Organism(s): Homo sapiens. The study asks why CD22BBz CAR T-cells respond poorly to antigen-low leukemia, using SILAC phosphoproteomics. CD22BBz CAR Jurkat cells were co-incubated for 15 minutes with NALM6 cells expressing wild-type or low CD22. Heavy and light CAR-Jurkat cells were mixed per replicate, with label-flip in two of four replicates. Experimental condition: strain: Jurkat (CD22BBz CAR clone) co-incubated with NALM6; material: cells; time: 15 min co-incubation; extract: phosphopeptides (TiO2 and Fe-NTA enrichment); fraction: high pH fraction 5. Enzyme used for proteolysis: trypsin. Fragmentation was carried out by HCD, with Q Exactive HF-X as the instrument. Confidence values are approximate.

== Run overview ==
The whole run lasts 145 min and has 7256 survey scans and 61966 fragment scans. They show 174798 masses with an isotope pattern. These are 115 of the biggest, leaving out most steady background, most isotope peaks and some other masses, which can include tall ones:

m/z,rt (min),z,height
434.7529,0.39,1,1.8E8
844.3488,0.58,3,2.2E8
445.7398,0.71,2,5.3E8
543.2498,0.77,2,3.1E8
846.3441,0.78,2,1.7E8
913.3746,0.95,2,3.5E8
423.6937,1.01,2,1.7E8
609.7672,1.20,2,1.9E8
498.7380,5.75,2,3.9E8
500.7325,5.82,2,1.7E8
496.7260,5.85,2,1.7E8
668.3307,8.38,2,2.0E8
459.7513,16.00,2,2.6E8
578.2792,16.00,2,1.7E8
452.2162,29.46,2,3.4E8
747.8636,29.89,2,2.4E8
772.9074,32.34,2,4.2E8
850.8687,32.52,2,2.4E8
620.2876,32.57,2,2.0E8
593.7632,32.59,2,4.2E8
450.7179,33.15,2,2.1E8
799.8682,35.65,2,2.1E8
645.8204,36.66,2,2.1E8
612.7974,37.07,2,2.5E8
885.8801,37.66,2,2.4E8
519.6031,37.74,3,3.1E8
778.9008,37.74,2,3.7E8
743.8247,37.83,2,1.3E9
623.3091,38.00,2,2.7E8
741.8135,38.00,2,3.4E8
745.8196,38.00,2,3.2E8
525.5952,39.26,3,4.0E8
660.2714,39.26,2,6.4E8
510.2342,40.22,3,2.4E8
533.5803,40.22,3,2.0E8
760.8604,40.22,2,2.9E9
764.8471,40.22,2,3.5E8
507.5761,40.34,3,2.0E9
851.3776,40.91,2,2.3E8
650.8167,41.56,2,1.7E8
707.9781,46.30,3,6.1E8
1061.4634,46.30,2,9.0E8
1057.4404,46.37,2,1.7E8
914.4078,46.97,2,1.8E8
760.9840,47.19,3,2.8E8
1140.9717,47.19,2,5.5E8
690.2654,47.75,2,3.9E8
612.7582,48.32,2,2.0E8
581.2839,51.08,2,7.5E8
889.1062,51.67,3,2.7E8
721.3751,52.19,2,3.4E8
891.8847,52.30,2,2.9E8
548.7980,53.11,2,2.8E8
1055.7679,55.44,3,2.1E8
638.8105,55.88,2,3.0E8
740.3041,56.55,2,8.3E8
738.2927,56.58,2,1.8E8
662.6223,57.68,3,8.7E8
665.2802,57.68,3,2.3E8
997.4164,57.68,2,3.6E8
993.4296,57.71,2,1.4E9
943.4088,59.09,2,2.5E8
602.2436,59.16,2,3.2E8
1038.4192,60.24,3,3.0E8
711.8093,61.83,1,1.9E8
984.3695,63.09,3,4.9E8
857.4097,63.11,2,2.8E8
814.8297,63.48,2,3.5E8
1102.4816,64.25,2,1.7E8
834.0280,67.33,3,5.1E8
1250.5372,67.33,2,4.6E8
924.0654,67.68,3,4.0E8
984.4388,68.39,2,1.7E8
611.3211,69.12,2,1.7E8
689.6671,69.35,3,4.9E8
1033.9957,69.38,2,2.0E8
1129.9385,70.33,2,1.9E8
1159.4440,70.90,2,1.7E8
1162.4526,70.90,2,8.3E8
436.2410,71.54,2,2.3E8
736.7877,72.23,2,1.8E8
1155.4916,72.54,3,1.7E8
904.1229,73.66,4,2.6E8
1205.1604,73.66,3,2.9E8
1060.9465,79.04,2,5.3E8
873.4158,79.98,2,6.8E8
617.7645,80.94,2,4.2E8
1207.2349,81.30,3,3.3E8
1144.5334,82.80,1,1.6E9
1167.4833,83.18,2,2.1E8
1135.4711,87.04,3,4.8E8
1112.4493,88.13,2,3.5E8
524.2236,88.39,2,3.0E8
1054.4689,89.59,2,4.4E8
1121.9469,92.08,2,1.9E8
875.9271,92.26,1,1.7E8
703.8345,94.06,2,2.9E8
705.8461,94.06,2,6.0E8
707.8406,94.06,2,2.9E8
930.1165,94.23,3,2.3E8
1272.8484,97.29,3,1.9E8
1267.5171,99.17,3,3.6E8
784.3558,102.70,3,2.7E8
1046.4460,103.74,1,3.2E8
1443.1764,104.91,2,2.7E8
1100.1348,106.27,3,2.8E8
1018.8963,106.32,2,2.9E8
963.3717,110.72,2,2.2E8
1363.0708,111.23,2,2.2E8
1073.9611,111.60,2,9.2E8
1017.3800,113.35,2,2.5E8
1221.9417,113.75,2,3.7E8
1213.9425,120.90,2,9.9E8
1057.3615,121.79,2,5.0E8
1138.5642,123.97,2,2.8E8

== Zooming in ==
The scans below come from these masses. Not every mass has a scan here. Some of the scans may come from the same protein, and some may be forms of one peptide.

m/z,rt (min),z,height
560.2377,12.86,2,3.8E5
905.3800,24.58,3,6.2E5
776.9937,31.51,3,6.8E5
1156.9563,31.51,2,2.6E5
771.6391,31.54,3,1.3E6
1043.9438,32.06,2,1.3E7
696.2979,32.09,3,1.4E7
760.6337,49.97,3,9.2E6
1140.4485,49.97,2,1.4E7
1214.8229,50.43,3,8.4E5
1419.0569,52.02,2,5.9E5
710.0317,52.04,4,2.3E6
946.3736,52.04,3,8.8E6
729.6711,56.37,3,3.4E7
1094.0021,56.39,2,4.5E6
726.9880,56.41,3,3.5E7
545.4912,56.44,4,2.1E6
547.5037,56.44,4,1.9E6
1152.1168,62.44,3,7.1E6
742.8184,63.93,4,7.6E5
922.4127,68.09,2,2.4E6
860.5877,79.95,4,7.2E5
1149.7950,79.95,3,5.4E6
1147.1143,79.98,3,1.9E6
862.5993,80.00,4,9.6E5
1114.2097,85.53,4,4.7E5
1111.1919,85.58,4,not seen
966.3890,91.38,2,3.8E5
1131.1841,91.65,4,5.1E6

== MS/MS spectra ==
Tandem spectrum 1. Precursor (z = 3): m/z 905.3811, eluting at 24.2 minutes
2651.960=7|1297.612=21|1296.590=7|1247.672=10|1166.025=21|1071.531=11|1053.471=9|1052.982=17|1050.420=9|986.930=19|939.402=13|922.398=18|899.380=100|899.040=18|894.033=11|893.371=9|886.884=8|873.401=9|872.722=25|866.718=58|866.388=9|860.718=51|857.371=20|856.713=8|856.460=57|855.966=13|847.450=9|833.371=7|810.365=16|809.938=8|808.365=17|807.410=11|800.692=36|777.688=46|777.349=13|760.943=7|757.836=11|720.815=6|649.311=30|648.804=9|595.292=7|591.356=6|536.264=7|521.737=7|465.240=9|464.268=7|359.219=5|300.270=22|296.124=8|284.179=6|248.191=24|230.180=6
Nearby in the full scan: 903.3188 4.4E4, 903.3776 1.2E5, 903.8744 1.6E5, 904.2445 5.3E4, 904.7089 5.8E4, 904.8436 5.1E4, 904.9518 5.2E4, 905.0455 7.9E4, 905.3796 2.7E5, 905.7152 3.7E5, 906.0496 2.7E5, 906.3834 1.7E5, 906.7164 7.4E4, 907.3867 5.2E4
Ions assigned: y(2) (248.191), y(4) (465.240), y(7) (810.365), y(8) (939.402), y(9) (1071.531), y(9)^2 (536.264), y(11) (1297.612), y(11)^2 (649.311), y(13)^2 (757.836), y(15)^2 (886.884), y(16)^2 (922.398), y(17)^2 (986.930), y(18)^2 (1052.982), y(20)^2 (1166.025), y(20)^3 (777.688), y(2)-H2O (230.180), y(12)-NH3^2 (720.815), p-H3PO4^3 (872.722), p-H2O^3 (899.380)
Proposed sequence: ESS[+79.9663]PEK[+4.0251]EAEEGC[+57.0215]PEK[+4.0251]ESEEGC[+57.0215]PK[+4.0251]
Reliability: 75%
Could also be: ES[+79.9663]SPEK[+4.0251]EAEEGC[+57.0215]PEK[+4.0251]ESEEGC[+57.0215]PK[+4.0251] - 20%
Too few site-determining ions to place the modification firmly.
Source protein: 17S U2 SnRNP complex component HTATSF1 (HTATSF1, O43719)

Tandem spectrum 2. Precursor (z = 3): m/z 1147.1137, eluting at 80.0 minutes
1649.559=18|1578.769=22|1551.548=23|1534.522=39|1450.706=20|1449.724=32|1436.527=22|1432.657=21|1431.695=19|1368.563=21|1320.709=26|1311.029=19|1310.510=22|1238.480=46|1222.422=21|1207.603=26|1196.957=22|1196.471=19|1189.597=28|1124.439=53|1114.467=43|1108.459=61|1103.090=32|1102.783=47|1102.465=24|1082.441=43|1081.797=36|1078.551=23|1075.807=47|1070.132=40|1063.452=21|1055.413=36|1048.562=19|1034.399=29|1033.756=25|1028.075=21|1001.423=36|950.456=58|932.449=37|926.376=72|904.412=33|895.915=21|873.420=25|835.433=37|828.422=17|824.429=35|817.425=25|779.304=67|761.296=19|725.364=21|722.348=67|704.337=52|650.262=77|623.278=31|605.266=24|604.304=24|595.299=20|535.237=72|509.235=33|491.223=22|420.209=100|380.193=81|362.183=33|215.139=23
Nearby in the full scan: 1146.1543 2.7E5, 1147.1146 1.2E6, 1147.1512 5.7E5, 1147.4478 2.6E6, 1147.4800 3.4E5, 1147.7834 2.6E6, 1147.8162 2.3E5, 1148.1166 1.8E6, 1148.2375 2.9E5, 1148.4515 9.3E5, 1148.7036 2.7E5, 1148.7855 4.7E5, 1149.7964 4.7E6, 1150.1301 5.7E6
Ions assigned: y(4) (420.209), y(5) (535.237), y(6) (650.262), y(7) (779.304), y(8) (926.376), y(9) (1055.413), y(10) (1222.422), b(3) (380.193), b(4) (509.235), b(5) (623.278), b(6) (722.348), b(7) (835.433), b(8) (950.456), b(9) (1078.551), b(10) (1207.603), b(10)^2 (604.304), b(12) (1449.724), b(12)^2 (725.364), b(13) (1578.769), b(15)^2 (904.412), y(7)-H2O (761.296), y(10)-H3PO4 (1124.439), y(11)-H3PO4 (1238.480), y(13)-H3PO4 (1534.522), y(14)-H3PO4 (1649.559), y(20)-H3PO4^2 (1196.471), y(22)-H3PO4^2 (1310.510), b(3)-H2O (362.183), b(4)-H2O (491.223), b(5)-H2O (605.266), b(6)-H2O (704.337), b(7)-H2O (817.425), b(8)-H2O (932.449), b(10)-H2O (1189.597), b(10)-H2O^2 (595.299), b(12)-H2O (1431.695), b(15)-NH3^2 (895.915), a(2) (215.139), p-H3PO4^3 (1114.467)
Proposed sequence: ELHENVLDKELEENDS[+79.9663]ENS[+79.9663]EFEDDGSEK
Reliability: 99%
Source protein: 17S U2 SnRNP complex component HTATSF1 (HTATSF1, O43719)

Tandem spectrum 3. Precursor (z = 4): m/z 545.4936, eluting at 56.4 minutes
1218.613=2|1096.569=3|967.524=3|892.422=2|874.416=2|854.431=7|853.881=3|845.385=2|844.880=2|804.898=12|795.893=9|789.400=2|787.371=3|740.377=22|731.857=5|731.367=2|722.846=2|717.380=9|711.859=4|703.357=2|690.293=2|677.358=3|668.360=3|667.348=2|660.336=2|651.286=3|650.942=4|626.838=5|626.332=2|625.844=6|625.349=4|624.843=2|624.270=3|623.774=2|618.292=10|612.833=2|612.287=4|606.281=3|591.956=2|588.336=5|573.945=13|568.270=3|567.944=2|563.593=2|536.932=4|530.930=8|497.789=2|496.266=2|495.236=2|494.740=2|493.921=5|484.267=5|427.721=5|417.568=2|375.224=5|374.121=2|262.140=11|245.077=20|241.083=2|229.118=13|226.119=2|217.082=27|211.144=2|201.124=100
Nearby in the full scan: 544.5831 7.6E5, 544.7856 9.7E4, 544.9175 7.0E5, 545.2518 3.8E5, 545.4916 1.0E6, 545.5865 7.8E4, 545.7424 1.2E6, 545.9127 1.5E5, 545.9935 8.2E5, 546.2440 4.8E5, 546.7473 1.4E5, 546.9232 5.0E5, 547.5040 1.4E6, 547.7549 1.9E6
Ions assigned: y(2) (262.140), y(3) (375.224), y(5) (588.336), y(6) (717.380), y(7) (854.431), y(7)^2 (427.721), y(8) (967.524), y(8)^2 (484.267), y(9) (1096.569), y(10)^2 (612.833), y(11)^2 (677.358), y(14)^2 (853.881), y(16)^3 (650.942), b(2) (229.118), y(11)-H2O^2 (668.360), y(12)-H3PO4^2 (711.859), y(13)-H3PO4^2 (740.377), y(14)-H3PO4^2 (804.898), y(14)-H2O^2 (844.880), y(14)-NH3^2 (845.385), a(2) (201.124), int(DE-CO) (217.082), int(DE) (245.077), int(DEE) (374.121)
Proposed sequence: DLDEEGS[+79.9663]EKELHENVLDK
Reliability: 99%
Source protein: 17S U2 SnRNP complex component HTATSF1 (HTATSF1, O43719)

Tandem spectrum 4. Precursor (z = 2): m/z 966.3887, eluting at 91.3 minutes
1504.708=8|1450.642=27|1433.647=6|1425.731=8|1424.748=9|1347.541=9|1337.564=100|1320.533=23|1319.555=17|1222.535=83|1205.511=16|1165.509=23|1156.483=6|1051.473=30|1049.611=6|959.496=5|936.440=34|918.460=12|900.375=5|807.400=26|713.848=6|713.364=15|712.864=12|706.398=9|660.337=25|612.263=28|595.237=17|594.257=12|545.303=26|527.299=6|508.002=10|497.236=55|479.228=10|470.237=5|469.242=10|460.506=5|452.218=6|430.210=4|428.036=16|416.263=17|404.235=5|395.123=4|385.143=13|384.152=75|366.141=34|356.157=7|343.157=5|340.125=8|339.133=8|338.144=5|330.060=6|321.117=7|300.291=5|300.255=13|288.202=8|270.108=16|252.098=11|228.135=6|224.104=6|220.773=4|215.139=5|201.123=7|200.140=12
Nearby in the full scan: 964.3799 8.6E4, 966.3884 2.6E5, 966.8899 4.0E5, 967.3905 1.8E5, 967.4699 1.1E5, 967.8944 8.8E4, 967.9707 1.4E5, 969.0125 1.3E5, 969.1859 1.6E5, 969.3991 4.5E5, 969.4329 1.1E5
Ions assigned: y(2) (288.202), y(3) (416.263), y(4) (545.303), y(5) (660.337), y(6) (807.400), y(7) (936.440), y(8) (1051.473), y(9) (1165.509), y(10) (1222.535), y(11) (1337.564), y(12) (1450.642), y(4)-H2O (527.299), y(10)-NH3 (1205.511), y(11)-H2O (1319.555), y(11)-NH3 (1320.533), b(3)-H3PO4 (270.108), b(4)-H3PO4 (384.152), b(5)-H3PO4 (497.236), b(6)-H3PO4 (612.263), int(NL-CO) (200.140), int(NL) (228.135)
Proposed sequence: [+42.0106]-SGT[+79.9663]NLDGNDEFDEQLR
Reliability: 60%
Could also be: [+42.0106]-S[+79.9663]GTNLDGNDEFDEQLR - 40%
Too few site-determining ions to place the modification firmly.
Source protein: 17S U2 SnRNP complex component HTATSF1 (HTATSF1, O43719)

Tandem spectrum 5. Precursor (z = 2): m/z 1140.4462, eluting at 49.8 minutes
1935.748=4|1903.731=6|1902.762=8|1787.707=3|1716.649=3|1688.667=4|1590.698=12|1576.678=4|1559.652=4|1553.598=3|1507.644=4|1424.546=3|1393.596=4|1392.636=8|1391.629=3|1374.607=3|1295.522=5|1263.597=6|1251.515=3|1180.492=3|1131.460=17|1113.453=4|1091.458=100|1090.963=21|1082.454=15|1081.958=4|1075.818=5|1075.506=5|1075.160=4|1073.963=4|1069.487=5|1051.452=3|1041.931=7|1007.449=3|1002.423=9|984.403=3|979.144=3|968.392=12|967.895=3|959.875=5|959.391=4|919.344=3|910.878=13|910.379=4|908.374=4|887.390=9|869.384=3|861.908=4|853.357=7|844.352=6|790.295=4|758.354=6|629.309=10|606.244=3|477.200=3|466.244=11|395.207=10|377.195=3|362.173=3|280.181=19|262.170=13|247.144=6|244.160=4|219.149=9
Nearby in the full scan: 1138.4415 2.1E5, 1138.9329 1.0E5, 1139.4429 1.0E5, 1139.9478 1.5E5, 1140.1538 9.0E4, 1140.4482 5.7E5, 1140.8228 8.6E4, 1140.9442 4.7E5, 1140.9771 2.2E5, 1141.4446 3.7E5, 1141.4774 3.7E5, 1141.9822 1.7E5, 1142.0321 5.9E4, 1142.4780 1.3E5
Ions assigned: y(2) (280.181), y(3) (395.207), y(4) (466.244), y(5) (629.309), y(6) (758.354), y(7) (887.390), y(8) (1002.423), y(9) (1131.460), y(10) (1263.597), y(11) (1392.636), y(12) (1507.644), y(15)^2 (959.875), b(2) (247.144), b(3) (362.173), b(4) (477.200), b(5) (606.244), y(2)-H2O (262.170), y(3)-H2O (377.195), y(7)-H2O (869.384), y(8)-H2O (984.403), y(9)-H2O (1113.453), y(11)-H2O (1374.607), y(13)-H3PO4 (1576.678), y(14)-H3PO4^2 (853.357), y(15)-H3PO4^2 (910.878), y(16)-H3PO4 (1935.748), y(16)-H3PO4^2 (968.392), y(17)-H3PO4^2 (1041.931), b(7)-H3PO4 (790.295), b(8)-H3PO4 (919.344), b(9)-H3PO4 (1051.452), b(10)-H3PO4 (1180.492), b(11)-H3PO4 (1295.522), b(12)-H3PO4 (1424.546), b(13)-H3PO4 (1553.598), b(14)-H3PO4 (1716.649), b(15)-H3PO4 (1787.707), b(16)-H3PO4 (1902.762), a(2) (219.149), p-H3PO4^2 (1091.458)
Proposed sequence: VFDDES[+79.9663]DEK[+4.0251]EDEEYADEK[+4.0251]
Reliability: 99%
Source protein: 17S U2 SnRNP complex component HTATSF1 (HTATSF1, O43719)

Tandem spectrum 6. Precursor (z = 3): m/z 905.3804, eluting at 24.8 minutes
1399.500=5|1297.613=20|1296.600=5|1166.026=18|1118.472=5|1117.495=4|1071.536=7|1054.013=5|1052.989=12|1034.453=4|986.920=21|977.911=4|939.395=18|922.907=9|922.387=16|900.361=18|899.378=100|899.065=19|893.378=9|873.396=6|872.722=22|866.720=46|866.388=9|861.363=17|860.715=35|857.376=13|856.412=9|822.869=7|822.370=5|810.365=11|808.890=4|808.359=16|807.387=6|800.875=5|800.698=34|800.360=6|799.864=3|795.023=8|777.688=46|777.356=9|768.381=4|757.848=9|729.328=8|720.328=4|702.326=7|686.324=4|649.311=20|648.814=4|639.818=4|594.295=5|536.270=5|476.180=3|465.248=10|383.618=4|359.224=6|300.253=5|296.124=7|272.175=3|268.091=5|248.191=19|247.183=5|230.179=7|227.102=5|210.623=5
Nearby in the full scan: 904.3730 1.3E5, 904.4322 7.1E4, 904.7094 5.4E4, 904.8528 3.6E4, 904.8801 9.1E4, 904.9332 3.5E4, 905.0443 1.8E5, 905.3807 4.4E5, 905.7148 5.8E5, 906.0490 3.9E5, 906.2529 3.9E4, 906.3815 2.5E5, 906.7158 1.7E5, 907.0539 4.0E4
Ions assigned: y(2) (248.191), y(4) (465.248), y(5) (594.295), y(7) (810.365), y(8) (939.395), y(9) (1071.536), y(9)^2 (536.270), y(11) (1297.613), y(11)^2 (649.311), y(12)^2 (729.328), y(13)^2 (757.848), y(14)^2 (822.370), y(16)^2 (922.387), y(17)^2 (986.920), y(18)^2 (1052.989), y(19)^2 (1117.495), y(20)^2 (1166.026), y(20)^3 (777.688), y(2)-H2O (230.179), y(12)-H2O^2 (720.328), y(17)-H2O^2 (977.911), b(12)-H2O (1399.500), p-H3PO4^3 (872.722), p-H2O^3 (899.378), int(PE) (227.102), int(PEK[+4.0251]) (359.224), y(14)^2 isotope (822.869)
Proposed sequence: ESS[+79.9663]PEK[+4.0251]EAEEGC[+57.0215]PEK[+4.0251]ESEEGC[+57.0215]PK[+4.0251]
Reliability: 70%
Could also be: ES[+79.9663]SPEK[+4.0251]EAEEGC[+57.0215]PEK[+4.0251]ESEEGC[+57.0215]PK[+4.0251] - 25%
Too few site-determining ions to place the modification firmly.
Source protein: 17S U2 SnRNP complex component HTATSF1 (HTATSF1, O43719)

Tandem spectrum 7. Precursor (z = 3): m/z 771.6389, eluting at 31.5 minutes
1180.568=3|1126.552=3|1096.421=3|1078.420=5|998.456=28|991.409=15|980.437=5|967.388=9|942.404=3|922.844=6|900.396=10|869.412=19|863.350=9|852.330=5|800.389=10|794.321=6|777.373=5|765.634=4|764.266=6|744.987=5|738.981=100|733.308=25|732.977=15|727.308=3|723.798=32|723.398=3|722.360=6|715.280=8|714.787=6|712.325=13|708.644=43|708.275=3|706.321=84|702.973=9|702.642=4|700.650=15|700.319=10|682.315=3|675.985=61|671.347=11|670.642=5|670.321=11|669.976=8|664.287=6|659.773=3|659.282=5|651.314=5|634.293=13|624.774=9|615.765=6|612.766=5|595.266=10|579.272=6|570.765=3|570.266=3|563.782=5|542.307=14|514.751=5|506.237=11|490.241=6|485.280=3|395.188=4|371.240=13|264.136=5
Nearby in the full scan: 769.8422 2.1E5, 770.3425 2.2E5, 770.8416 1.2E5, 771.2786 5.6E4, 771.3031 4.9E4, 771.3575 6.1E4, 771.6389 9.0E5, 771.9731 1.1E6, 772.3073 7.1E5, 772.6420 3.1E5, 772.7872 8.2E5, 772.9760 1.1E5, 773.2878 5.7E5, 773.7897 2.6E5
Ions assigned: y(3) (371.240), y(4) (485.280), y(5) (542.307), y(6) (671.347), y(7) (800.389), y(8) (967.388), y(9) (1096.421), y(10)^2 (612.766), b(4) (490.241), b(6) (634.293), b(7) (794.321), y(8)-H3PO4 (869.412), y(9)-H3PO4 (998.456), y(9)-H2O (1078.420), y(10)-H3PO4 (1126.552), y(10)-H3PO4^2 (563.782), b(8)-H3PO4 (863.350), b(9)-H3PO4 (991.409), b(11)-H3PO4^2 (624.774), b(12)-H3PO4^2 (708.275), b(16)-H3PO4^2 (922.844), p-H3PO4^3 (738.981), p-H2O^3 (765.634)
Proposed sequence: RGFEGSC[+57.0215]S[+79.9663]QKES[+79.9663]EEGNPVR
Reliability: 98%
Source protein: 17S U2 SnRNP complex component HTATSF1 (HTATSF1, O43719)

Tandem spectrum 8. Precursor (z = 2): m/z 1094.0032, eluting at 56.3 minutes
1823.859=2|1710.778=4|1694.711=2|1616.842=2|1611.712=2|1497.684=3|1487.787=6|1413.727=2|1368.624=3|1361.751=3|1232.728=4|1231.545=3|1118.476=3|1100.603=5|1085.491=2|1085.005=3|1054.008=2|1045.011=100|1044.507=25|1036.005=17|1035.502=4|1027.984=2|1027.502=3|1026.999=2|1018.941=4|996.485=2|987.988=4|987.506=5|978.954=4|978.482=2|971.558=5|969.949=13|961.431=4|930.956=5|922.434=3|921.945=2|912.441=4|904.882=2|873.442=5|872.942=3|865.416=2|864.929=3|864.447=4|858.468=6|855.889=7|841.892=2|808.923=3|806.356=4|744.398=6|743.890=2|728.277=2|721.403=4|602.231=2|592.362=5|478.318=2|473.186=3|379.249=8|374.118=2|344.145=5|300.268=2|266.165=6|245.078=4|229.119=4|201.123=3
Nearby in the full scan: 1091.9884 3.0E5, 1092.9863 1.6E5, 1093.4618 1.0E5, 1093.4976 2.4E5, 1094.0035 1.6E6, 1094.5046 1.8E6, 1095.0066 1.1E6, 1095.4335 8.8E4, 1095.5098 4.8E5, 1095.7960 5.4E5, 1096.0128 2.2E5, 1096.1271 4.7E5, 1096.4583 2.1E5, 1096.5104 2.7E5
Ions assigned: y(2) (266.165), y(3) (379.249), y(4) (478.318), y(5) (592.362), y(6) (721.403), y(7) (858.468), y(8) (971.558), y(9) (1100.603), y(10) (1232.728), y(11) (1361.751), y(15)^2 (922.434), b(2) (229.119), b(3) (344.145), b(4) (473.186), b(5) (602.231), b(15)^2 (904.882), b(16)^2 (961.431), b(17)^2 (1018.941), y(13)-H3PO4 (1487.787), y(13)-H3PO4^2 (744.398), y(14)-H3PO4 (1616.842), y(14)-H3PO4^2 (808.923), y(15)-H3PO4^2 (873.442), y(16)-H3PO4^2 (930.956), y(17)-H3PO4^2 (987.506), y(17)-H2O^2 (1027.502), y(17)-NH3^2 (1027.984), b(7)-H3PO4 (728.277), b(10)-H3PO4 (1118.476), b(11)-H3PO4 (1231.545), b(12)-H3PO4 (1368.624), b(13)-H3PO4 (1497.684), b(14)-H3PO4 (1611.712), b(14)-H3PO4^2 (806.356), b(15)-H3PO4 (1710.778), b(15)-H3PO4^2 (855.889), b(16)-H3PO4 (1823.859), b(16)-H3PO4^2 (912.441), b(17)-H3PO4^2 (969.949), a(2) (201.123), p-H3PO4^2 (1045.011), p-H2O^2 (1085.005), p-NH3^2 (1085.491), int(DE) (245.078), int(DEE) (374.118)
Proposed sequence: DLDEEGS[+79.9663]EK[+4.0251]ELHENVLDK[+4.0251]
Reliability: 99%
Source protein: 17S U2 SnRNP complex component HTATSF1 (HTATSF1, O43719)

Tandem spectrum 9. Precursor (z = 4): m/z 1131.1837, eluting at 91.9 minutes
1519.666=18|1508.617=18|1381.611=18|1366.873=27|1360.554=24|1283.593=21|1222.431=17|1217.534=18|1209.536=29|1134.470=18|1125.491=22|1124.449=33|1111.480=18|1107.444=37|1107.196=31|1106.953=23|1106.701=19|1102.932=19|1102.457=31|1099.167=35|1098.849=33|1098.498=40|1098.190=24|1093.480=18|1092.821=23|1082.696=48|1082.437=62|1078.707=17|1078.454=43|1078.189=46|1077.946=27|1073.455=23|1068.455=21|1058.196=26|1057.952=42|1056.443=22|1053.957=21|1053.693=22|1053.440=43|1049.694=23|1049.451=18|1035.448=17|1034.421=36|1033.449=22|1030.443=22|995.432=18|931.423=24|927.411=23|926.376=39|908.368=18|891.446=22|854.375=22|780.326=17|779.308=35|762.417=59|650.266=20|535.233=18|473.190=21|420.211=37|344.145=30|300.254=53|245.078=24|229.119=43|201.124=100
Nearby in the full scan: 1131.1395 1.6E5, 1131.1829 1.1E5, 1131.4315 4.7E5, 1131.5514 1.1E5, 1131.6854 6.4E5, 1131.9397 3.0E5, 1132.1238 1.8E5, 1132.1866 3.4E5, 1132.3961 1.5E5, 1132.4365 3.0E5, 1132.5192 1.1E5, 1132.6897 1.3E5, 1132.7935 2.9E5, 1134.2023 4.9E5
Against scan 2, the neutral mass is about 1082.39 Da heavier. Recurring here: scan 2's y(4), y(5), y(6), y(7), y(8) and y(10).
Ions assigned: y(4) (420.211), y(5) (535.233), y(6) (650.266), y(7) (779.308), y(8) (926.376), y(10) (1222.431), b(2) (229.119), b(3) (344.145), b(4) (473.190), y(8)-H2O (908.368), y(10)-H3PO4 (1124.449), a(2) (201.124), p-H3PO4^4 (1106.701), p-H3PO4^4 isotope (1106.953), p-H3PO4^4 2nd isotope (1107.196), p-H3PO4^4 3rd isotope (1107.444)
Proposed sequence: DLDEEGS[+79.9663]EKELHENVLDKELEENDS[+79.9663]ENS[+79.9663]EFEDDGSEK
Reliability: 65%
Could also be: anything else - 35%
Source protein: 17S U2 SnRNP complex component HTATSF1 (HTATSF1, O43719), if the peptide is right

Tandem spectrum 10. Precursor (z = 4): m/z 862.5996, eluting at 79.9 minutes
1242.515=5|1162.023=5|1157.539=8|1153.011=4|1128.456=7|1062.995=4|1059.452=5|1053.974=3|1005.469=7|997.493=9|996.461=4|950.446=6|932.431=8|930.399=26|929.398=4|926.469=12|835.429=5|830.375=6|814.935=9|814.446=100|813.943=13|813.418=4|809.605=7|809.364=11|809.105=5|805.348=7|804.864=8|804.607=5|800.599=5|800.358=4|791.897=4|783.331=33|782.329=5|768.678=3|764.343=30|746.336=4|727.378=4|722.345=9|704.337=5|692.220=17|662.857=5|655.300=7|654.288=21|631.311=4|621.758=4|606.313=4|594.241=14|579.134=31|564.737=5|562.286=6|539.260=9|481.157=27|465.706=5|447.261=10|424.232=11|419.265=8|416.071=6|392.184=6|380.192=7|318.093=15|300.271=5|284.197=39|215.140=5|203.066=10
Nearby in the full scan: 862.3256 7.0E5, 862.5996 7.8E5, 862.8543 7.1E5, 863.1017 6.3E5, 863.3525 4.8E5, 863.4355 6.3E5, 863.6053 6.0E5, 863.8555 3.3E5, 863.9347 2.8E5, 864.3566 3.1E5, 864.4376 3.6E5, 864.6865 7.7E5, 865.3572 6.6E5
Against scan 2, the neutral mass is about 8.05 Da heavier. Shared peaks include that scan's b(3), b(6), b(7) and b(8).
Ions assigned: y(4) (424.232), y(5) (539.260), y(6) (654.288), y(7) (783.331), y(8) (930.399), y(8)^2 (465.706), y(9) (1059.452), b(3) (380.192), b(6) (722.345), b(7) (835.429), b(8) (950.446), b(10)^2 (606.313), b(11)^2 (662.857), b(12)^2 (727.378), b(13)^2 (791.897), y(10)-H3PO4 (1128.456), y(10)-H3PO4^2 (564.737), y(11)-H3PO4 (1242.515), y(11)-H3PO4^2 (621.758), b(6)-H2O (704.337), b(17)-H3PO4^2 (1005.469), a(2) (215.140)
Proposed sequence: ELHENVLDK[+4.0251]ELEENDS[+79.9663]ENS[+79.9663]EFEDDGSEK[+4.0251]
Reliability: 99%
Source protein: 17S U2 SnRNP complex component HTATSF1 (HTATSF1, O43719)

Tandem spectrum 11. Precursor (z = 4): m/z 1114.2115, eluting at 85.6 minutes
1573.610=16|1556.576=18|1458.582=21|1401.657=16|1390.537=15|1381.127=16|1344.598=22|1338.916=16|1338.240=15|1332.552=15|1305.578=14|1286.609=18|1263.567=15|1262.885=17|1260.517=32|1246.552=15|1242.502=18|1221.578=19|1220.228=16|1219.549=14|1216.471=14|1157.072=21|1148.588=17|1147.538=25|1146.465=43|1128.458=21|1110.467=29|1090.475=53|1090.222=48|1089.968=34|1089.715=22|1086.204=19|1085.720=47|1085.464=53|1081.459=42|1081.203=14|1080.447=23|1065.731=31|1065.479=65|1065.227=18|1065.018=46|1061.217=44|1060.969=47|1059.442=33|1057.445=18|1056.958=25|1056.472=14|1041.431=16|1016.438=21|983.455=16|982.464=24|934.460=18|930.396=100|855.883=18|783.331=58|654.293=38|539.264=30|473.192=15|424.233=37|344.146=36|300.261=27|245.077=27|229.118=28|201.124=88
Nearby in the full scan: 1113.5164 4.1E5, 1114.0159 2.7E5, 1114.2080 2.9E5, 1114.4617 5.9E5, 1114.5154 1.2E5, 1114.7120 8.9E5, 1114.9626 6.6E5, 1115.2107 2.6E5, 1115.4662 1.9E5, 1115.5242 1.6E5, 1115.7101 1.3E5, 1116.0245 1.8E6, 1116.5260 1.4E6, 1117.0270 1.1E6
Relative to scan 10, this peptide measures about 1006.45 Da heavier. Shared peaks include scan 10's y(4), y(5), y(6), y(7), y(8) and y(9).
Ions assigned: y(4) (424.233), y(5) (539.264), y(6) (654.293), y(7) (783.331), y(8) (930.396), y(9) (1059.442), y(10) (1146.465), y(11) (1260.517), y(13) (1556.576), b(2) (229.118), b(3) (344.146), b(4) (473.192), b(10) (1216.471), y(9)-H2O (1041.431), y(10)-H2O (1128.458), y(11)-H2O (1242.502), y(13)-H3PO4 (1458.582), y(14)-H3PO4 (1573.610), y(24)-H3PO4^2 (1381.127), b(15)-H3PO4^2 (855.883), b(20)-H3PO4^2 (1157.072), b(21)-H3PO4^2 (1221.578), a(2) (201.124), p-H3PO4^4 (1089.715), int(DE) (245.077), p-H3PO4^4 isotope (1089.968), p-H3PO4^4 2nd isotope (1090.222), p-H3PO4^4 3rd isotope (1090.475)
Proposed sequence: DLDEEGS[+79.9663]EK[+4.0251]ELHENVLDK[+4.0251]ELEENDS[+79.9663]ENSEFEDDGSEK[+4.0251]
Reliability: 95%
Source protein: 17S U2 SnRNP complex component HTATSF1 (HTATSF1, O43719)

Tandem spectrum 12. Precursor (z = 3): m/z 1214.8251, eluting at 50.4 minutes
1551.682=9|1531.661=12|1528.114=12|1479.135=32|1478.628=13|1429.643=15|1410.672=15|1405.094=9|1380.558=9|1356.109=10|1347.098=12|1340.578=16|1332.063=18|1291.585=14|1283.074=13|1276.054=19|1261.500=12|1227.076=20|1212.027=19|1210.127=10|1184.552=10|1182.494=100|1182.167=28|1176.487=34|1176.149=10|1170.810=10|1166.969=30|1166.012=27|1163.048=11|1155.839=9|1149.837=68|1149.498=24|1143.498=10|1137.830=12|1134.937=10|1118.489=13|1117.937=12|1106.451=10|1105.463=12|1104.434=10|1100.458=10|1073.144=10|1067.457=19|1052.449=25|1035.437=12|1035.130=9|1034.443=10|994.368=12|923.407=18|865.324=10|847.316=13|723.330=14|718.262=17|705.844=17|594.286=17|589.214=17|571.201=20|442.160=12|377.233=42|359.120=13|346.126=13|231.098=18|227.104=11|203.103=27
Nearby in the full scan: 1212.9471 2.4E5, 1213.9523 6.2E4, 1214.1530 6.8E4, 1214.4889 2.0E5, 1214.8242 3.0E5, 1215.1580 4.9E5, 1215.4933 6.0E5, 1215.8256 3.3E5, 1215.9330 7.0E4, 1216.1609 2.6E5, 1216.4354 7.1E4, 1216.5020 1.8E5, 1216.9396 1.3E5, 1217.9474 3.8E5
Ions assigned: y(3) (377.233), y(5) (594.286), y(6) (723.330), y(8) (923.407), y(9) (1052.449), y(12) (1410.672), y(12)^2 (705.844), b(2) (231.098), b(3) (346.126), b(6) (589.214), b(8) (865.324), b(9) (994.368), y(9)-H2O (1034.443), y(9)-NH3 (1035.437), y(21)-H3PO4^2 (1212.027), y(23)-H3PO4^2 (1276.054), y(24)-H3PO4^2 (1340.578), y(24)-H2O^2 (1380.558), y(25)-H3PO4^2 (1405.094), y(26)-H3PO4^2 (1478.628), b(5)-H2O (442.160), b(6)-H2O (571.201), b(7)-H2O (718.262), b(8)-H2O (847.316), b(11)-H2O (1104.434), a(2) (203.103), p-H3PO4^3 (1182.167), int(PE) (227.104), int(EDGG) (359.120), p-H3PO4^3 isotope (1182.494), y(26)-H3PO4^2 isotope (1479.135)
Proposed sequence: TEDGGEFEEGASENNAK[+4.0251]ES[+79.9663]S[+79.9663]PEK[+4.0251]EAEEGC[+57.0215]PEK[+4.0251]
Reliability: 50%
Could also be: TEDGGEFEEGAS[+79.9663]ENNAK[+4.0251]ESS[+79.9663]PEK[+4.0251]EAEEGC[+57.0215]PEK[+4.0251] - 30%; TEDGGEFEEGAS[+79.9663]ENNAK[+4.0251]ES[+79.9663]SPEK[+4.0251]EAEEGC[+57.0215]PEK[+4.0251] - 5%
Too few site-determining ions to place the modification firmly.
Source protein: 17S U2 SnRNP complex component HTATSF1 (HTATSF1, O43719)

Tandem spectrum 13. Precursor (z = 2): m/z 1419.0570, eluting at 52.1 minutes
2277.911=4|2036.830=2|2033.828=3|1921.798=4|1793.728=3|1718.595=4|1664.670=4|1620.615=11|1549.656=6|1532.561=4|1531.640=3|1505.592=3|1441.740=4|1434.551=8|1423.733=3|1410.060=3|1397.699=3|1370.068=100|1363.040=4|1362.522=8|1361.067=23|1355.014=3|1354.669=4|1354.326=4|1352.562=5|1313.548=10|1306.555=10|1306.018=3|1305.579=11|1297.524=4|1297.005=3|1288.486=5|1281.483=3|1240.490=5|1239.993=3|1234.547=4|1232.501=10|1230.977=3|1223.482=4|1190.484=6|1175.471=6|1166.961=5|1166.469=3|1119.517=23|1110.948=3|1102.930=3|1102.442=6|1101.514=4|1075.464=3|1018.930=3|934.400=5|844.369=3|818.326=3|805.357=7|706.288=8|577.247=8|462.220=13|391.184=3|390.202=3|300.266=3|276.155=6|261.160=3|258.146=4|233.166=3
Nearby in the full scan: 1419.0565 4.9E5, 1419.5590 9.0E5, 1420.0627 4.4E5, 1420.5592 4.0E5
Ions assigned: y(2) (276.155), y(3) (391.184), y(4) (462.220), y(5) (577.247), y(6) (706.288), y(7) (805.357), y(8) (934.400), y(10) (1119.517), y(11) (1234.547), y(12) (1305.579), y(14) (1549.656), y(15) (1664.670), y(16) (1793.728), y(17) (1921.798), y(18) (2036.830), y(18)^2 (1018.930), y(23)^2 (1362.522), b(2) (261.160), b(3) (390.202), b(14) (1718.595), b(22)^2 (1281.483), y(2)-H2O (258.146), y(10)-H2O (1101.514), y(14)-H2O (1531.640), y(20)-H3PO4^2 (1110.948), y(21)-H3PO4^2 (1175.471), y(22)-H3PO4^2 (1239.993), b(7)-H3PO4 (818.326), b(9)-H3PO4 (1075.464), b(10)-H3PO4 (1190.484), b(12)-H3PO4 (1434.551), b(13)-H3PO4 (1505.592), b(14)-H3PO4 (1620.615), b(18)-H3PO4 (2033.828), b(20)-H3PO4 (2277.911), b(22)-H3PO4^2 (1232.501), b(23)-H3PO4^2 (1297.005), a(2) (233.166), p-H3PO4^2 (1370.068), p-H2O^2 (1410.060), y(22)-H3PO4^2 isotope (1240.490)
Proposed sequence: LFEES[+79.9663]DDKEDEDADGKEVEDADEK
Reliability: 99%
Source protein: 17S U2 SnRNP complex component HTATSF1 (HTATSF1, O43719)

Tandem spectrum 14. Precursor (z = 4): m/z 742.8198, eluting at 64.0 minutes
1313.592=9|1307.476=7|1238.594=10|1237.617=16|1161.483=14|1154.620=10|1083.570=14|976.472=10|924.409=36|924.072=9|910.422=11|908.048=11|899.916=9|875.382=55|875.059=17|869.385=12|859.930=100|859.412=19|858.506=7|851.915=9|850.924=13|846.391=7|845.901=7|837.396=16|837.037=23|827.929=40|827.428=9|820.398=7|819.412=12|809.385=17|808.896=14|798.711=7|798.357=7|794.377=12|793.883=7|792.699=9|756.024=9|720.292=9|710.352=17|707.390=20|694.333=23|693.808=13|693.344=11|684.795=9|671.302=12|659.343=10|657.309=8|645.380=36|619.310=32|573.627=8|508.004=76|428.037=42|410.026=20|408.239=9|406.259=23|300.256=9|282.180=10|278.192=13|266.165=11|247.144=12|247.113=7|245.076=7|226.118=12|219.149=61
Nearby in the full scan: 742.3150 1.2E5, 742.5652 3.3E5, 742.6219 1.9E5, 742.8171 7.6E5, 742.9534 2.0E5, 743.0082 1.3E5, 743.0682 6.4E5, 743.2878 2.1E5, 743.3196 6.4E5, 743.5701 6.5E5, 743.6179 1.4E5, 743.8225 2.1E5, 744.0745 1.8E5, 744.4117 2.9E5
Compared with scan 5, the neutral mass is about 688.37 Da heavier. Recurring here: that scan's b(2). Shifted by that mass: that scan's y(3) to 1083.570 (y(10) here), y(4) to 1154.620 (y(11) here).
Ions assigned: y(2) (266.165), y(4) (408.239), y(7) (707.390), y(10) (1083.570), y(11) (1154.620), y(12)^2 (659.343), y(15)^2 (845.901), y(16)^2 (910.422), y(17)^2 (976.472), y(18)^3 (694.333), y(23)^3 (908.048), b(2) (247.144), y(15)-NH3^2 (837.396), a(2) (219.149)
Proposed sequence: VFDDES[+79.9663]DEK[+4.0251]EDEEYADEK[+4.0251]GLEAADK[+4.0251]
Reliability: 90%
Source protein: 17S U2 SnRNP complex component HTATSF1 (HTATSF1, O43719)

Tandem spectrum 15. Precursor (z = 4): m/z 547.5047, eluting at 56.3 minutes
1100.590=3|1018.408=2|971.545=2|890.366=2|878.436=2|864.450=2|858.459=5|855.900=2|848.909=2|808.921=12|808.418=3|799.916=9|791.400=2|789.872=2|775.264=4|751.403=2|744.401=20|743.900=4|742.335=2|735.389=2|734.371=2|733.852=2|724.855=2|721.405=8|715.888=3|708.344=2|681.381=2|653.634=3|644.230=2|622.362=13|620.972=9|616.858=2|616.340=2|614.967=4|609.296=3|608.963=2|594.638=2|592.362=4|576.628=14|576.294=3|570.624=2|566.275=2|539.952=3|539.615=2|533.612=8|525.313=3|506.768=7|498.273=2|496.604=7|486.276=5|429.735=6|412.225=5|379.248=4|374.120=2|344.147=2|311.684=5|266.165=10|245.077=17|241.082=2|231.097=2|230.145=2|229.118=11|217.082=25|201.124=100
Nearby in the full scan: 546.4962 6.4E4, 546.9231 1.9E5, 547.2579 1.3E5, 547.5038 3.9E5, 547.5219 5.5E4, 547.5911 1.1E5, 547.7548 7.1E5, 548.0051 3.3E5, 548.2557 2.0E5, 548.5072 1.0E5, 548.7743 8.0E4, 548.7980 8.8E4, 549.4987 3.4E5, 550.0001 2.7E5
Same neutral mass as scan 8, in a different charge state and at about the same time. Recurring here: scan 8's b(3), y(2), y(3), y(5), y(6), y(7), y(8) and y(9).
Ions assigned: y(2) (266.165), y(3) (379.248), y(5) (592.362), y(6) (721.405), y(7) (858.459), y(7)^2 (429.735), y(8) (971.545), y(8)^2 (486.276), y(9) (1100.590), y(10)^2 (616.858), y(11)^2 (681.381), y(16)^3 (653.634), b(2) (229.118), b(3) (344.147), y(12)-H3PO4^2 (715.888), y(13)-H3PO4^2 (744.401), y(14)-H3PO4^2 (808.921), y(14)-H2O^2 (848.909), b(15)-H3PO4^2 (855.900), a(2) (201.124), int(DE-CO) (217.082), int(DE) (245.077), int(DEE) (374.120)
Proposed sequence: DLDEEGS[+79.9663]EK[+4.0251]ELHENVLDK[+4.0251]
Reliability: 99%
Source protein: 17S U2 SnRNP complex component HTATSF1 (HTATSF1, O43719)

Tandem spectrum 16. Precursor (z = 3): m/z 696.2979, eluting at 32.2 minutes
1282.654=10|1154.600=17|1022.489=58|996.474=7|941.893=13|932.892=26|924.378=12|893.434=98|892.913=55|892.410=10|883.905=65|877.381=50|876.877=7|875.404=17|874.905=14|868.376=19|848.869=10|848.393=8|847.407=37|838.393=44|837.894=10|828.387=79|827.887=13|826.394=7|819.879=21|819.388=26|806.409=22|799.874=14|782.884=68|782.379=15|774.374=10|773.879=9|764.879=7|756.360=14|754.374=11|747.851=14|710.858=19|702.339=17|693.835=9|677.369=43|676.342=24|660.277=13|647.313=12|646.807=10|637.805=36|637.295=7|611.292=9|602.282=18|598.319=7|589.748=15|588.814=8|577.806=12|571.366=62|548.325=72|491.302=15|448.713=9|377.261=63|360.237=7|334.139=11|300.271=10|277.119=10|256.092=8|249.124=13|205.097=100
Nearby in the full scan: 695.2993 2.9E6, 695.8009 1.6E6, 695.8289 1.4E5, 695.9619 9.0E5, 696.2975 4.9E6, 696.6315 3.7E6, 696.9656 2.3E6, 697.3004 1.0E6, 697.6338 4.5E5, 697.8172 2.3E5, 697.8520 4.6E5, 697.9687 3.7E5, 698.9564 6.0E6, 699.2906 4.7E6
Ions assigned: y(3) (377.261), y(4) (491.302), y(5) (548.325), y(6) (677.369), y(7) (806.409), y(8) (893.434), y(9) (1022.489), y(10) (1154.600), y(10)^2 (577.806), y(11) (1282.654), y(14)^2 (848.869), y(15)^2 (877.381), y(16)^2 (941.893), b(2) (205.097), b(3) (334.139), y(3)-NH3 (360.237), y(12)-H3PO4^2 (676.342), y(13)-H3PO4^2 (756.360), y(14)-H3PO4^2 (799.874), y(15)-H3PO4^2 (828.387), y(15)-H2O^2 (868.376), y(16)-H3PO4^2 (892.913), y(16)-H2O^2 (932.892), int(FE-CO) (249.124), int(FE) (277.119)
Proposed sequence: GFEGSC[+57.0215]S[+79.9663]QK[+4.0251]ESEEGNPVR[+6.0201]
Reliability: 98%
Source protein: 17S U2 SnRNP complex component HTATSF1 (HTATSF1, O43719)

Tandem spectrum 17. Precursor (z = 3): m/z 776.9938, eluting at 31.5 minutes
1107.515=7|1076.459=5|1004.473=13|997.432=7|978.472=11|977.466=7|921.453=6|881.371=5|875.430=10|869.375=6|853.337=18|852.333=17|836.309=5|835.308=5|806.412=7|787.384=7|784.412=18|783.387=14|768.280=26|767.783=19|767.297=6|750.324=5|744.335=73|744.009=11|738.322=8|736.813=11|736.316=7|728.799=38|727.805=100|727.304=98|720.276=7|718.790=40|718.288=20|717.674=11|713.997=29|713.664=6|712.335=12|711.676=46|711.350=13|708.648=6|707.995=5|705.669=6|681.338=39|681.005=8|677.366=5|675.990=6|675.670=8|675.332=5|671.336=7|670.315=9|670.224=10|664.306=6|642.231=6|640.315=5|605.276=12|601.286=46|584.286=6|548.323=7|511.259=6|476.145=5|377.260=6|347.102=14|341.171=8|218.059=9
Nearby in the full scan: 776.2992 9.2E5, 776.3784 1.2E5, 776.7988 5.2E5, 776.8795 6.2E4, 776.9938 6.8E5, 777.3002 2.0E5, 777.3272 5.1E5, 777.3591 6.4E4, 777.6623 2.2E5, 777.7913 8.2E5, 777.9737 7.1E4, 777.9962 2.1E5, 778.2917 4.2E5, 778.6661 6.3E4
Relative to scan 16, this peptide measures about 242.09 Da heavier. Shared peaks include that scan's y(3), y(5), y(6) and y(7).
Ions assigned: y(3) (377.260), y(5) (548.323), y(6) (677.366), y(7) (806.412), b(6) (640.315), y(8)-H3PO4 (875.430), y(9)-H3PO4 (1004.473), b(8)-H3PO4 (869.375), b(9)-H3PO4 (997.432), p-H3PO4^3 (744.335)
Proposed sequence: R[+6.0201]GFEGSC[+57.0215]S[+79.9663]QK[+4.0251]ES[+79.9663]EEGNPVR[+6.0201]
Reliability: 70%
Could also be: R[+6.0201]GFEGS[+79.9663]C[+57.0215]SQK[+4.0251]ES[+79.9663]EEGNPVR[+6.0201] - 20%
Too few site-determining ions to place the modification firmly.
Source protein: 17S U2 SnRNP complex component HTATSF1 (HTATSF1, O43719)

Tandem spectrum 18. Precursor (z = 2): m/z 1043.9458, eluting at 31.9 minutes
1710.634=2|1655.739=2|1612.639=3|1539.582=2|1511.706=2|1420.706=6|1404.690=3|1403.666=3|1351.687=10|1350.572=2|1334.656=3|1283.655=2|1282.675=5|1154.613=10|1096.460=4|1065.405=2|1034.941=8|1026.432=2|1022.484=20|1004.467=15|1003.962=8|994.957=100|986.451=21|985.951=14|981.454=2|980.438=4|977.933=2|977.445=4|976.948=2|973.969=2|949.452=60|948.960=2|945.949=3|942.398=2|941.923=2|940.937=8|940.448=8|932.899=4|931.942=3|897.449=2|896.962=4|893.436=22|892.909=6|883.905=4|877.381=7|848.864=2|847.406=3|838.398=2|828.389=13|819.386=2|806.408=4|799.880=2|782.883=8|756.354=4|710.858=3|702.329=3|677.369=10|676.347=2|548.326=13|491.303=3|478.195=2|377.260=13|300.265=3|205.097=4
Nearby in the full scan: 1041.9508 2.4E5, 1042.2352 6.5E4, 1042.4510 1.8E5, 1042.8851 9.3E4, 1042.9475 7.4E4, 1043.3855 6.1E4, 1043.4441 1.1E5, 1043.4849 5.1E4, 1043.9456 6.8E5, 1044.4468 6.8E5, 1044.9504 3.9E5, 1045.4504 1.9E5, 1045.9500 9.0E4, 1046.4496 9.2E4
The same neutral mass as scan 16, in a different charge state and at about the same time. Recurring here: that scan's y(6), y(7), y(8), y(9), y(10), y(11), y(14)^2 and y(15)^2.
Ions assigned: y(3) (377.260), y(4) (491.303), y(5) (548.326), y(6) (677.369), y(7) (806.408), y(8) (893.436), y(9) (1022.484), y(10) (1154.613), y(11) (1282.675), y(14)^2 (848.864), y(15)^2 (877.381), b(2) (205.097), b(5) (478.195), b(9) (1065.405), b(13) (1539.582), b(15) (1710.634), y(9)-H2O (1004.467), y(12)-H3PO4 (1351.687), y(12)-H3PO4^2 (676.347), y(13)-H3PO4 (1511.706), y(13)-H3PO4^2 (756.354), y(14)-H3PO4^2 (799.880), y(15)-H3PO4 (1655.739), y(15)-H3PO4^2 (828.389), y(16)-H3PO4^2 (892.909), y(16)-H2O^2 (932.899), b(10)-H3PO4 (1096.460), b(15)-H3PO4 (1612.639), p-H3PO4^2 (994.957), p-H2O^2 (1034.941)
Proposed sequence: GFEGSC[+57.0215]S[+79.9663]QK[+4.0251]ESEEGNPVR[+6.0201]
Reliability: 99%
Source protein: 17S U2 SnRNP complex component HTATSF1 (HTATSF1, O43719)

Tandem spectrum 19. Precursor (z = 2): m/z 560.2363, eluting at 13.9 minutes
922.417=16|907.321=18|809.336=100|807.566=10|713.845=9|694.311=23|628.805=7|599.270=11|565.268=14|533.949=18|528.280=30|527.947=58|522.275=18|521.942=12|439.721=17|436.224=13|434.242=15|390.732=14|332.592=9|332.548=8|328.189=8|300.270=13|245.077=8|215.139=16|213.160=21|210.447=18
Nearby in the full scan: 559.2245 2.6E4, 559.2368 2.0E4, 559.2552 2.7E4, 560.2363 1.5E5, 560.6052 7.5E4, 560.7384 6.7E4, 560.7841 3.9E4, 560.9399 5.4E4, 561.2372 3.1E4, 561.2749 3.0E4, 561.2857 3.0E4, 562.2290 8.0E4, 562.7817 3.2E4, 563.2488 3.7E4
Ions assigned: y(7) (907.321), b(2) (213.160), b(3) (328.189), y(4)-H3PO4 (436.224), y(5)-H3PO4 (565.268), y(6)-H3PO4 (694.311), y(7)-H3PO4 (809.336), y(8)-H3PO4 (922.417), int(DE) (245.077)
Proposed sequence: VLDEEGS[+79.9663]ER[+6.0201]
Reliability: 99%
Source protein: 17S U2 SnRNP complex component HTATSF1 (HTATSF1, O43719)

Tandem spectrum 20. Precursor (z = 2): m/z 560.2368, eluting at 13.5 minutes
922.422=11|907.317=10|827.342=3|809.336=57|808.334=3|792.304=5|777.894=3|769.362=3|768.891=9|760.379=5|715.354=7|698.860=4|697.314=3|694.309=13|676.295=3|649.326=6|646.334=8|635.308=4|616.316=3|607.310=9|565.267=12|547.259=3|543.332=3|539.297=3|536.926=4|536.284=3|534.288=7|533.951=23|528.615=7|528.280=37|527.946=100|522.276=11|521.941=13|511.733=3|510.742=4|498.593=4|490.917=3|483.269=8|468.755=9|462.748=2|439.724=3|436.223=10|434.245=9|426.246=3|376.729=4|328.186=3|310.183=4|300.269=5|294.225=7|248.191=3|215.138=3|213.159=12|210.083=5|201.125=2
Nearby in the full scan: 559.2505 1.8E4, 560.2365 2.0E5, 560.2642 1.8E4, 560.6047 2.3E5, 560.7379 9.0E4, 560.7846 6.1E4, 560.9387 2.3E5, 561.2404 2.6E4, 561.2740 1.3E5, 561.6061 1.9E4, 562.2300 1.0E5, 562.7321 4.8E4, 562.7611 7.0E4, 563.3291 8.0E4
Same precursor as scan 19 and at about the same time. Recurring here: scan 19's b(2), b(3) and y(7).
Ions assigned: y(2) (310.183), y(7) (907.317), b(2) (213.159), b(3) (328.186), y(4)-H3PO4 (436.223), y(5)-H3PO4 (565.267), y(6)-H3PO4 (694.309), y(7)-H3PO4 (809.336), y(8)-H3PO4 (922.422)
Proposed sequence: VLDEEGS[+79.9663]ER[+6.0201]
Reliability: 99%
Source protein: 17S U2 SnRNP complex component HTATSF1 (HTATSF1, O43719)

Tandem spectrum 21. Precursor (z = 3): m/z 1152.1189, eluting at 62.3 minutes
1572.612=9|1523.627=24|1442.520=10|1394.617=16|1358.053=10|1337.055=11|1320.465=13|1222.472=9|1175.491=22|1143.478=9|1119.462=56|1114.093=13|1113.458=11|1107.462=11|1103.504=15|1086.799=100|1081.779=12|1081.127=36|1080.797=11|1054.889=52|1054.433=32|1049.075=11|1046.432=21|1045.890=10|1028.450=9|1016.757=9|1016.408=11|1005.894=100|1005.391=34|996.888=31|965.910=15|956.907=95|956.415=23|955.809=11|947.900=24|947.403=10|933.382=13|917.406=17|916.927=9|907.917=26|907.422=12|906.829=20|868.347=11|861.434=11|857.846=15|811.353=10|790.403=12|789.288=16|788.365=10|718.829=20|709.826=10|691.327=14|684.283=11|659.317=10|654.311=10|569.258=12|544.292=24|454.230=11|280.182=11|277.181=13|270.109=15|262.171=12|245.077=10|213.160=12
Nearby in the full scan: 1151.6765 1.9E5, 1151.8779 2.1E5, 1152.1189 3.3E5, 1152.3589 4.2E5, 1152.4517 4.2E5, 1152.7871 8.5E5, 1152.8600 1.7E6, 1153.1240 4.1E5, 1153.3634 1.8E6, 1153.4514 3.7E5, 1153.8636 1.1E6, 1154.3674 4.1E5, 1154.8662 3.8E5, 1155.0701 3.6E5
Ions assigned: y(2) (280.182), y(4) (544.292), y(5) (659.317), y(6) (788.365), y(7) (917.406), y(8) (1046.432), y(9) (1175.491), y(10)^2 (654.311), y(11)^2 (718.829), b(2) (213.160), y(2)-H2O (262.171), y(8)-H2O (1028.450), y(11)-H2O^2 (709.826), y(25)-H3PO4^2 (1572.612), b(12)-H3PO4 (1394.617), p-H3PO4^3 (1119.462)
Proposed sequence: VLDEEGS[+79.9663]ER[+6.0201]EFDEDS[+79.9663]DEK[+4.0251]EEEEDTYEK[+4.0251]
Reliability: 90%
Source protein: 17S U2 SnRNP complex component HTATSF1 (HTATSF1, O43719)

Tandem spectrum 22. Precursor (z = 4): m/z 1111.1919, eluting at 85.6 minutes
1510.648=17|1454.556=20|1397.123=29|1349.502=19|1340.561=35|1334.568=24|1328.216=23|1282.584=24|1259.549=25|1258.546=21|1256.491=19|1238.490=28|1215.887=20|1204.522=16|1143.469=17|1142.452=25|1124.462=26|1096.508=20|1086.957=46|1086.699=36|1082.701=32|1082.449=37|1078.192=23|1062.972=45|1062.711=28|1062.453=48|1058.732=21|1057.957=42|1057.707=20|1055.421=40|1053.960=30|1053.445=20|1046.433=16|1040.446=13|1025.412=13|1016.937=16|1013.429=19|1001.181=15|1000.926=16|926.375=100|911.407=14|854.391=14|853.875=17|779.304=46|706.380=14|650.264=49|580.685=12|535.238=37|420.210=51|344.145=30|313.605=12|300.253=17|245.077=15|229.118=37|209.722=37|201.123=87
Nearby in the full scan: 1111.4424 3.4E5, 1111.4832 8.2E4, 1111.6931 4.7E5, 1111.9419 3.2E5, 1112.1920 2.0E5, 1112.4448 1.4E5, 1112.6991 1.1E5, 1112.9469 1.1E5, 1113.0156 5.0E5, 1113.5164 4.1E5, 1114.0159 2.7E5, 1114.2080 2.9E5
Relative to scan 2, the neutral mass is about 1002.42 Da heavier. Shared peaks include that scan's y(4), y(5), y(6), y(7), y(8) and y(9).
Ions assigned: y(4) (420.210), y(5) (535.238), y(6) (650.264), y(7) (779.304), y(8) (926.375), y(9) (1055.421), y(10) (1142.452), y(11) (1256.491), y(34)^4 (1025.412), b(2) (229.118), b(3) (344.145), b(17)^2 (1016.937), y(11)-H2O (1238.490), y(13)-H3PO4 (1454.556), b(15)-H3PO4^2 (853.875), b(19)-H3PO4^2 (1096.508), a(2) (201.123), p-H3PO4^4 (1086.699), int(DE) (245.077), p-H3PO4^4 isotope (1086.957)
Proposed sequence: DLDEEGS[+79.9663]EKELHENVLDKELEENDS[+79.9663]ENSEFEDDGSEK
Reliability: 90%
Source protein: 17S U2 SnRNP complex component HTATSF1 (HTATSF1, O43719)

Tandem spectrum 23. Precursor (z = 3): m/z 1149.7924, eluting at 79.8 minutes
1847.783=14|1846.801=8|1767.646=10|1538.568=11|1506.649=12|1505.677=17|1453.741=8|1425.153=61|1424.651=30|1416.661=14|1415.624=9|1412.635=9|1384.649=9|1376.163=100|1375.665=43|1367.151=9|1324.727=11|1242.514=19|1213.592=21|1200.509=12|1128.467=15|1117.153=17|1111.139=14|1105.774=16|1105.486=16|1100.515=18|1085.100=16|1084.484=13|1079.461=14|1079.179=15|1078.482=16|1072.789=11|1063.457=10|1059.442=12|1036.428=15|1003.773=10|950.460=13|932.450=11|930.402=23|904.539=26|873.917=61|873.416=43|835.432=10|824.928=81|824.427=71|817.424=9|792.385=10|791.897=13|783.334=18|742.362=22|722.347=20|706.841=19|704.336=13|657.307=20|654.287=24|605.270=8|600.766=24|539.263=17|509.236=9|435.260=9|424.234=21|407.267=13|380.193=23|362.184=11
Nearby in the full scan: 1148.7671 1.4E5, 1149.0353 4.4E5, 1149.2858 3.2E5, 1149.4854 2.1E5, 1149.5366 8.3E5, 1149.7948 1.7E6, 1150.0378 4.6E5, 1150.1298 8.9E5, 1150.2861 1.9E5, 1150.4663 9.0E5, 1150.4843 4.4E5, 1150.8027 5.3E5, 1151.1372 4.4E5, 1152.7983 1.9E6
The same neutral mass as scan 10, in a different charge state and at about the same time. Recurring here: that scan's b(8), b(13)^2, y(4), y(5), y(6), y(7), y(8) and y(9).
Ions assigned: y(4) (424.234), y(5) (539.263), y(6) (654.287), y(7) (783.334), y(8) (930.402), y(9) (1059.442), b(3) (380.193), b(4) (509.236), b(6) (722.347), b(7) (835.432), b(8) (950.460), b(12) (1453.741), b(13)^2 (791.897), y(10)-H3PO4 (1128.467), y(11)-H3PO4 (1242.514), b(3)-H2O (362.184), b(5)-H2O (605.270), b(6)-H2O (704.336), b(7)-H2O (817.424), b(8)-H2O (932.450)
Proposed sequence: ELHENVLDK[+4.0251]ELEENDS[+79.9663]ENS[+79.9663]EFEDDGSEK[+4.0251]
Reliability: 99%
Source protein: 17S U2 SnRNP complex component HTATSF1 (HTATSF1, O43719)

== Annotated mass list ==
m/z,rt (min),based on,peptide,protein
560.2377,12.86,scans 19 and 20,VLDEEGS[+79.9663]ER[+6.0201],HTATSF1
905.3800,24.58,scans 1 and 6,ESS[+79.9663]PEK[+4.0251]EAEEGC[+57.0215]PEK[+4.0251]ESEEGC[+57.0215]PK[+4.0251] (site uncertain),HTATSF1
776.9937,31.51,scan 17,R[+6.0201]GFEGSC[+57.0215]S[+79.9663]QK[+4.0251]ES[+79.9663]EEGNPVR[+6.0201] (site uncertain),HTATSF1
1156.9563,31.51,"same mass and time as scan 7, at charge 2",RGFEGSC[+57.0215]S[+79.9663]QKES[+79.9663]EEGNPVR,HTATSF1
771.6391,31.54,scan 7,RGFEGSC[+57.0215]S[+79.9663]QKES[+79.9663]EEGNPVR,HTATSF1
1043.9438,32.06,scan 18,GFEGSC[+57.0215]S[+79.9663]QK[+4.0251]ESEEGNPVR[+6.0201],HTATSF1
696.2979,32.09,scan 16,GFEGSC[+57.0215]S[+79.9663]QK[+4.0251]ESEEGNPVR[+6.0201],HTATSF1
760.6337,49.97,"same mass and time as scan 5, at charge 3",VFDDES[+79.9663]DEK[+4.0251]EDEEYADEK[+4.0251],HTATSF1
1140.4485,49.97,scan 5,VFDDES[+79.9663]DEK[+4.0251]EDEEYADEK[+4.0251],HTATSF1
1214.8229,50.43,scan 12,TEDGGEFEEGASENNAK[+4.0251]ES[+79.9663]S[+79.9663]PEK[+4.0251]EAEEGC[+57.0215]PEK[+4.0251] (site uncertain),HTATSF1
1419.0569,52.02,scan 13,LFEES[+79.9663]DDKEDEDADGKEVEDADEK,HTATSF1
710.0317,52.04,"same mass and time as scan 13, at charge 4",LFEES[+79.9663]DDKEDEDADGKEVEDADEK,HTATSF1
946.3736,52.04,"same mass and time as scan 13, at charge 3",LFEES[+79.9663]DDKEDEDADGKEVEDADEK,HTATSF1
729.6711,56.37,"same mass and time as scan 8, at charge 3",DLDEEGS[+79.9663]EK[+4.0251]ELHENVLDK[+4.0251],HTATSF1
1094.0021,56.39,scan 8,DLDEEGS[+79.9663]EK[+4.0251]ELHENVLDK[+4.0251],HTATSF1
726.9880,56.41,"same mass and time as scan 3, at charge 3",DLDEEGS[+79.9663]EKELHENVLDK,HTATSF1
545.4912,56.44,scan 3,DLDEEGS[+79.9663]EKELHENVLDK,HTATSF1
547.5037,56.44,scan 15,DLDEEGS[+79.9663]EK[+4.0251]ELHENVLDK[+4.0251],HTATSF1
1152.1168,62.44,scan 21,VLDEEGS[+79.9663]ER[+6.0201]EFDEDS[+79.9663]DEK[+4.0251]EEEEDTYEK[+4.0251],HTATSF1
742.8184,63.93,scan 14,VFDDES[+79.9663]DEK[+4.0251]EDEEYADEK[+4.0251]GLEAADK[+4.0251],HTATSF1
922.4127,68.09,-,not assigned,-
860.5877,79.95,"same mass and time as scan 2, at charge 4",ELHENVLDKELEENDS[+79.9663]ENS[+79.9663]EFEDDGSEK,HTATSF1
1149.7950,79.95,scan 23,ELHENVLDK[+4.0251]ELEENDS[+79.9663]ENS[+79.9663]EFEDDGSEK[+4.0251],HTATSF1
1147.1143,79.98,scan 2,ELHENVLDKELEENDS[+79.9663]ENS[+79.9663]EFEDDGSEK,HTATSF1
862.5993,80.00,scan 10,ELHENVLDK[+4.0251]ELEENDS[+79.9663]ENS[+79.9663]EFEDDGSEK[+4.0251],HTATSF1
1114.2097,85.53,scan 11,DLDEEGS[+79.9663]EK[+4.0251]ELHENVLDK[+4.0251]ELEENDS[+79.9663]ENSEFEDDGSEK[+4.0251],HTATSF1
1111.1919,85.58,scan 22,DLDEEGS[+79.9663]EKELHENVLDKELEENDS[+79.9663]ENSEFEDDGSEK,HTATSF1
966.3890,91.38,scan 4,[+42.0106]-SGT[+79.9663]NLDGNDEFDEQLR (site uncertain),HTATSF1
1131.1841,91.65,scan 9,DLDEEGS[+79.9663]EKELHENVLDKELEENDS[+79.9663]ENS[+79.9663]EFEDDGSEK (uncertain),"HTATSF1, if the peptide is right"

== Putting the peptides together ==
- Scans 1, 2, 3, 4, 5, 6, 7, 8, 10, 11, 12, 13, 14, 15, 16, 17, 18, 19, 20, 21, 22 and 23: 13 peptides of 17S U2 SnRNP complex component HTATSF1 (HTATSF1, O43719). These scans cover residues 2-17, 434-492, 573-661 and 672-695 of its 755 residues. Scan 9 may belong here too.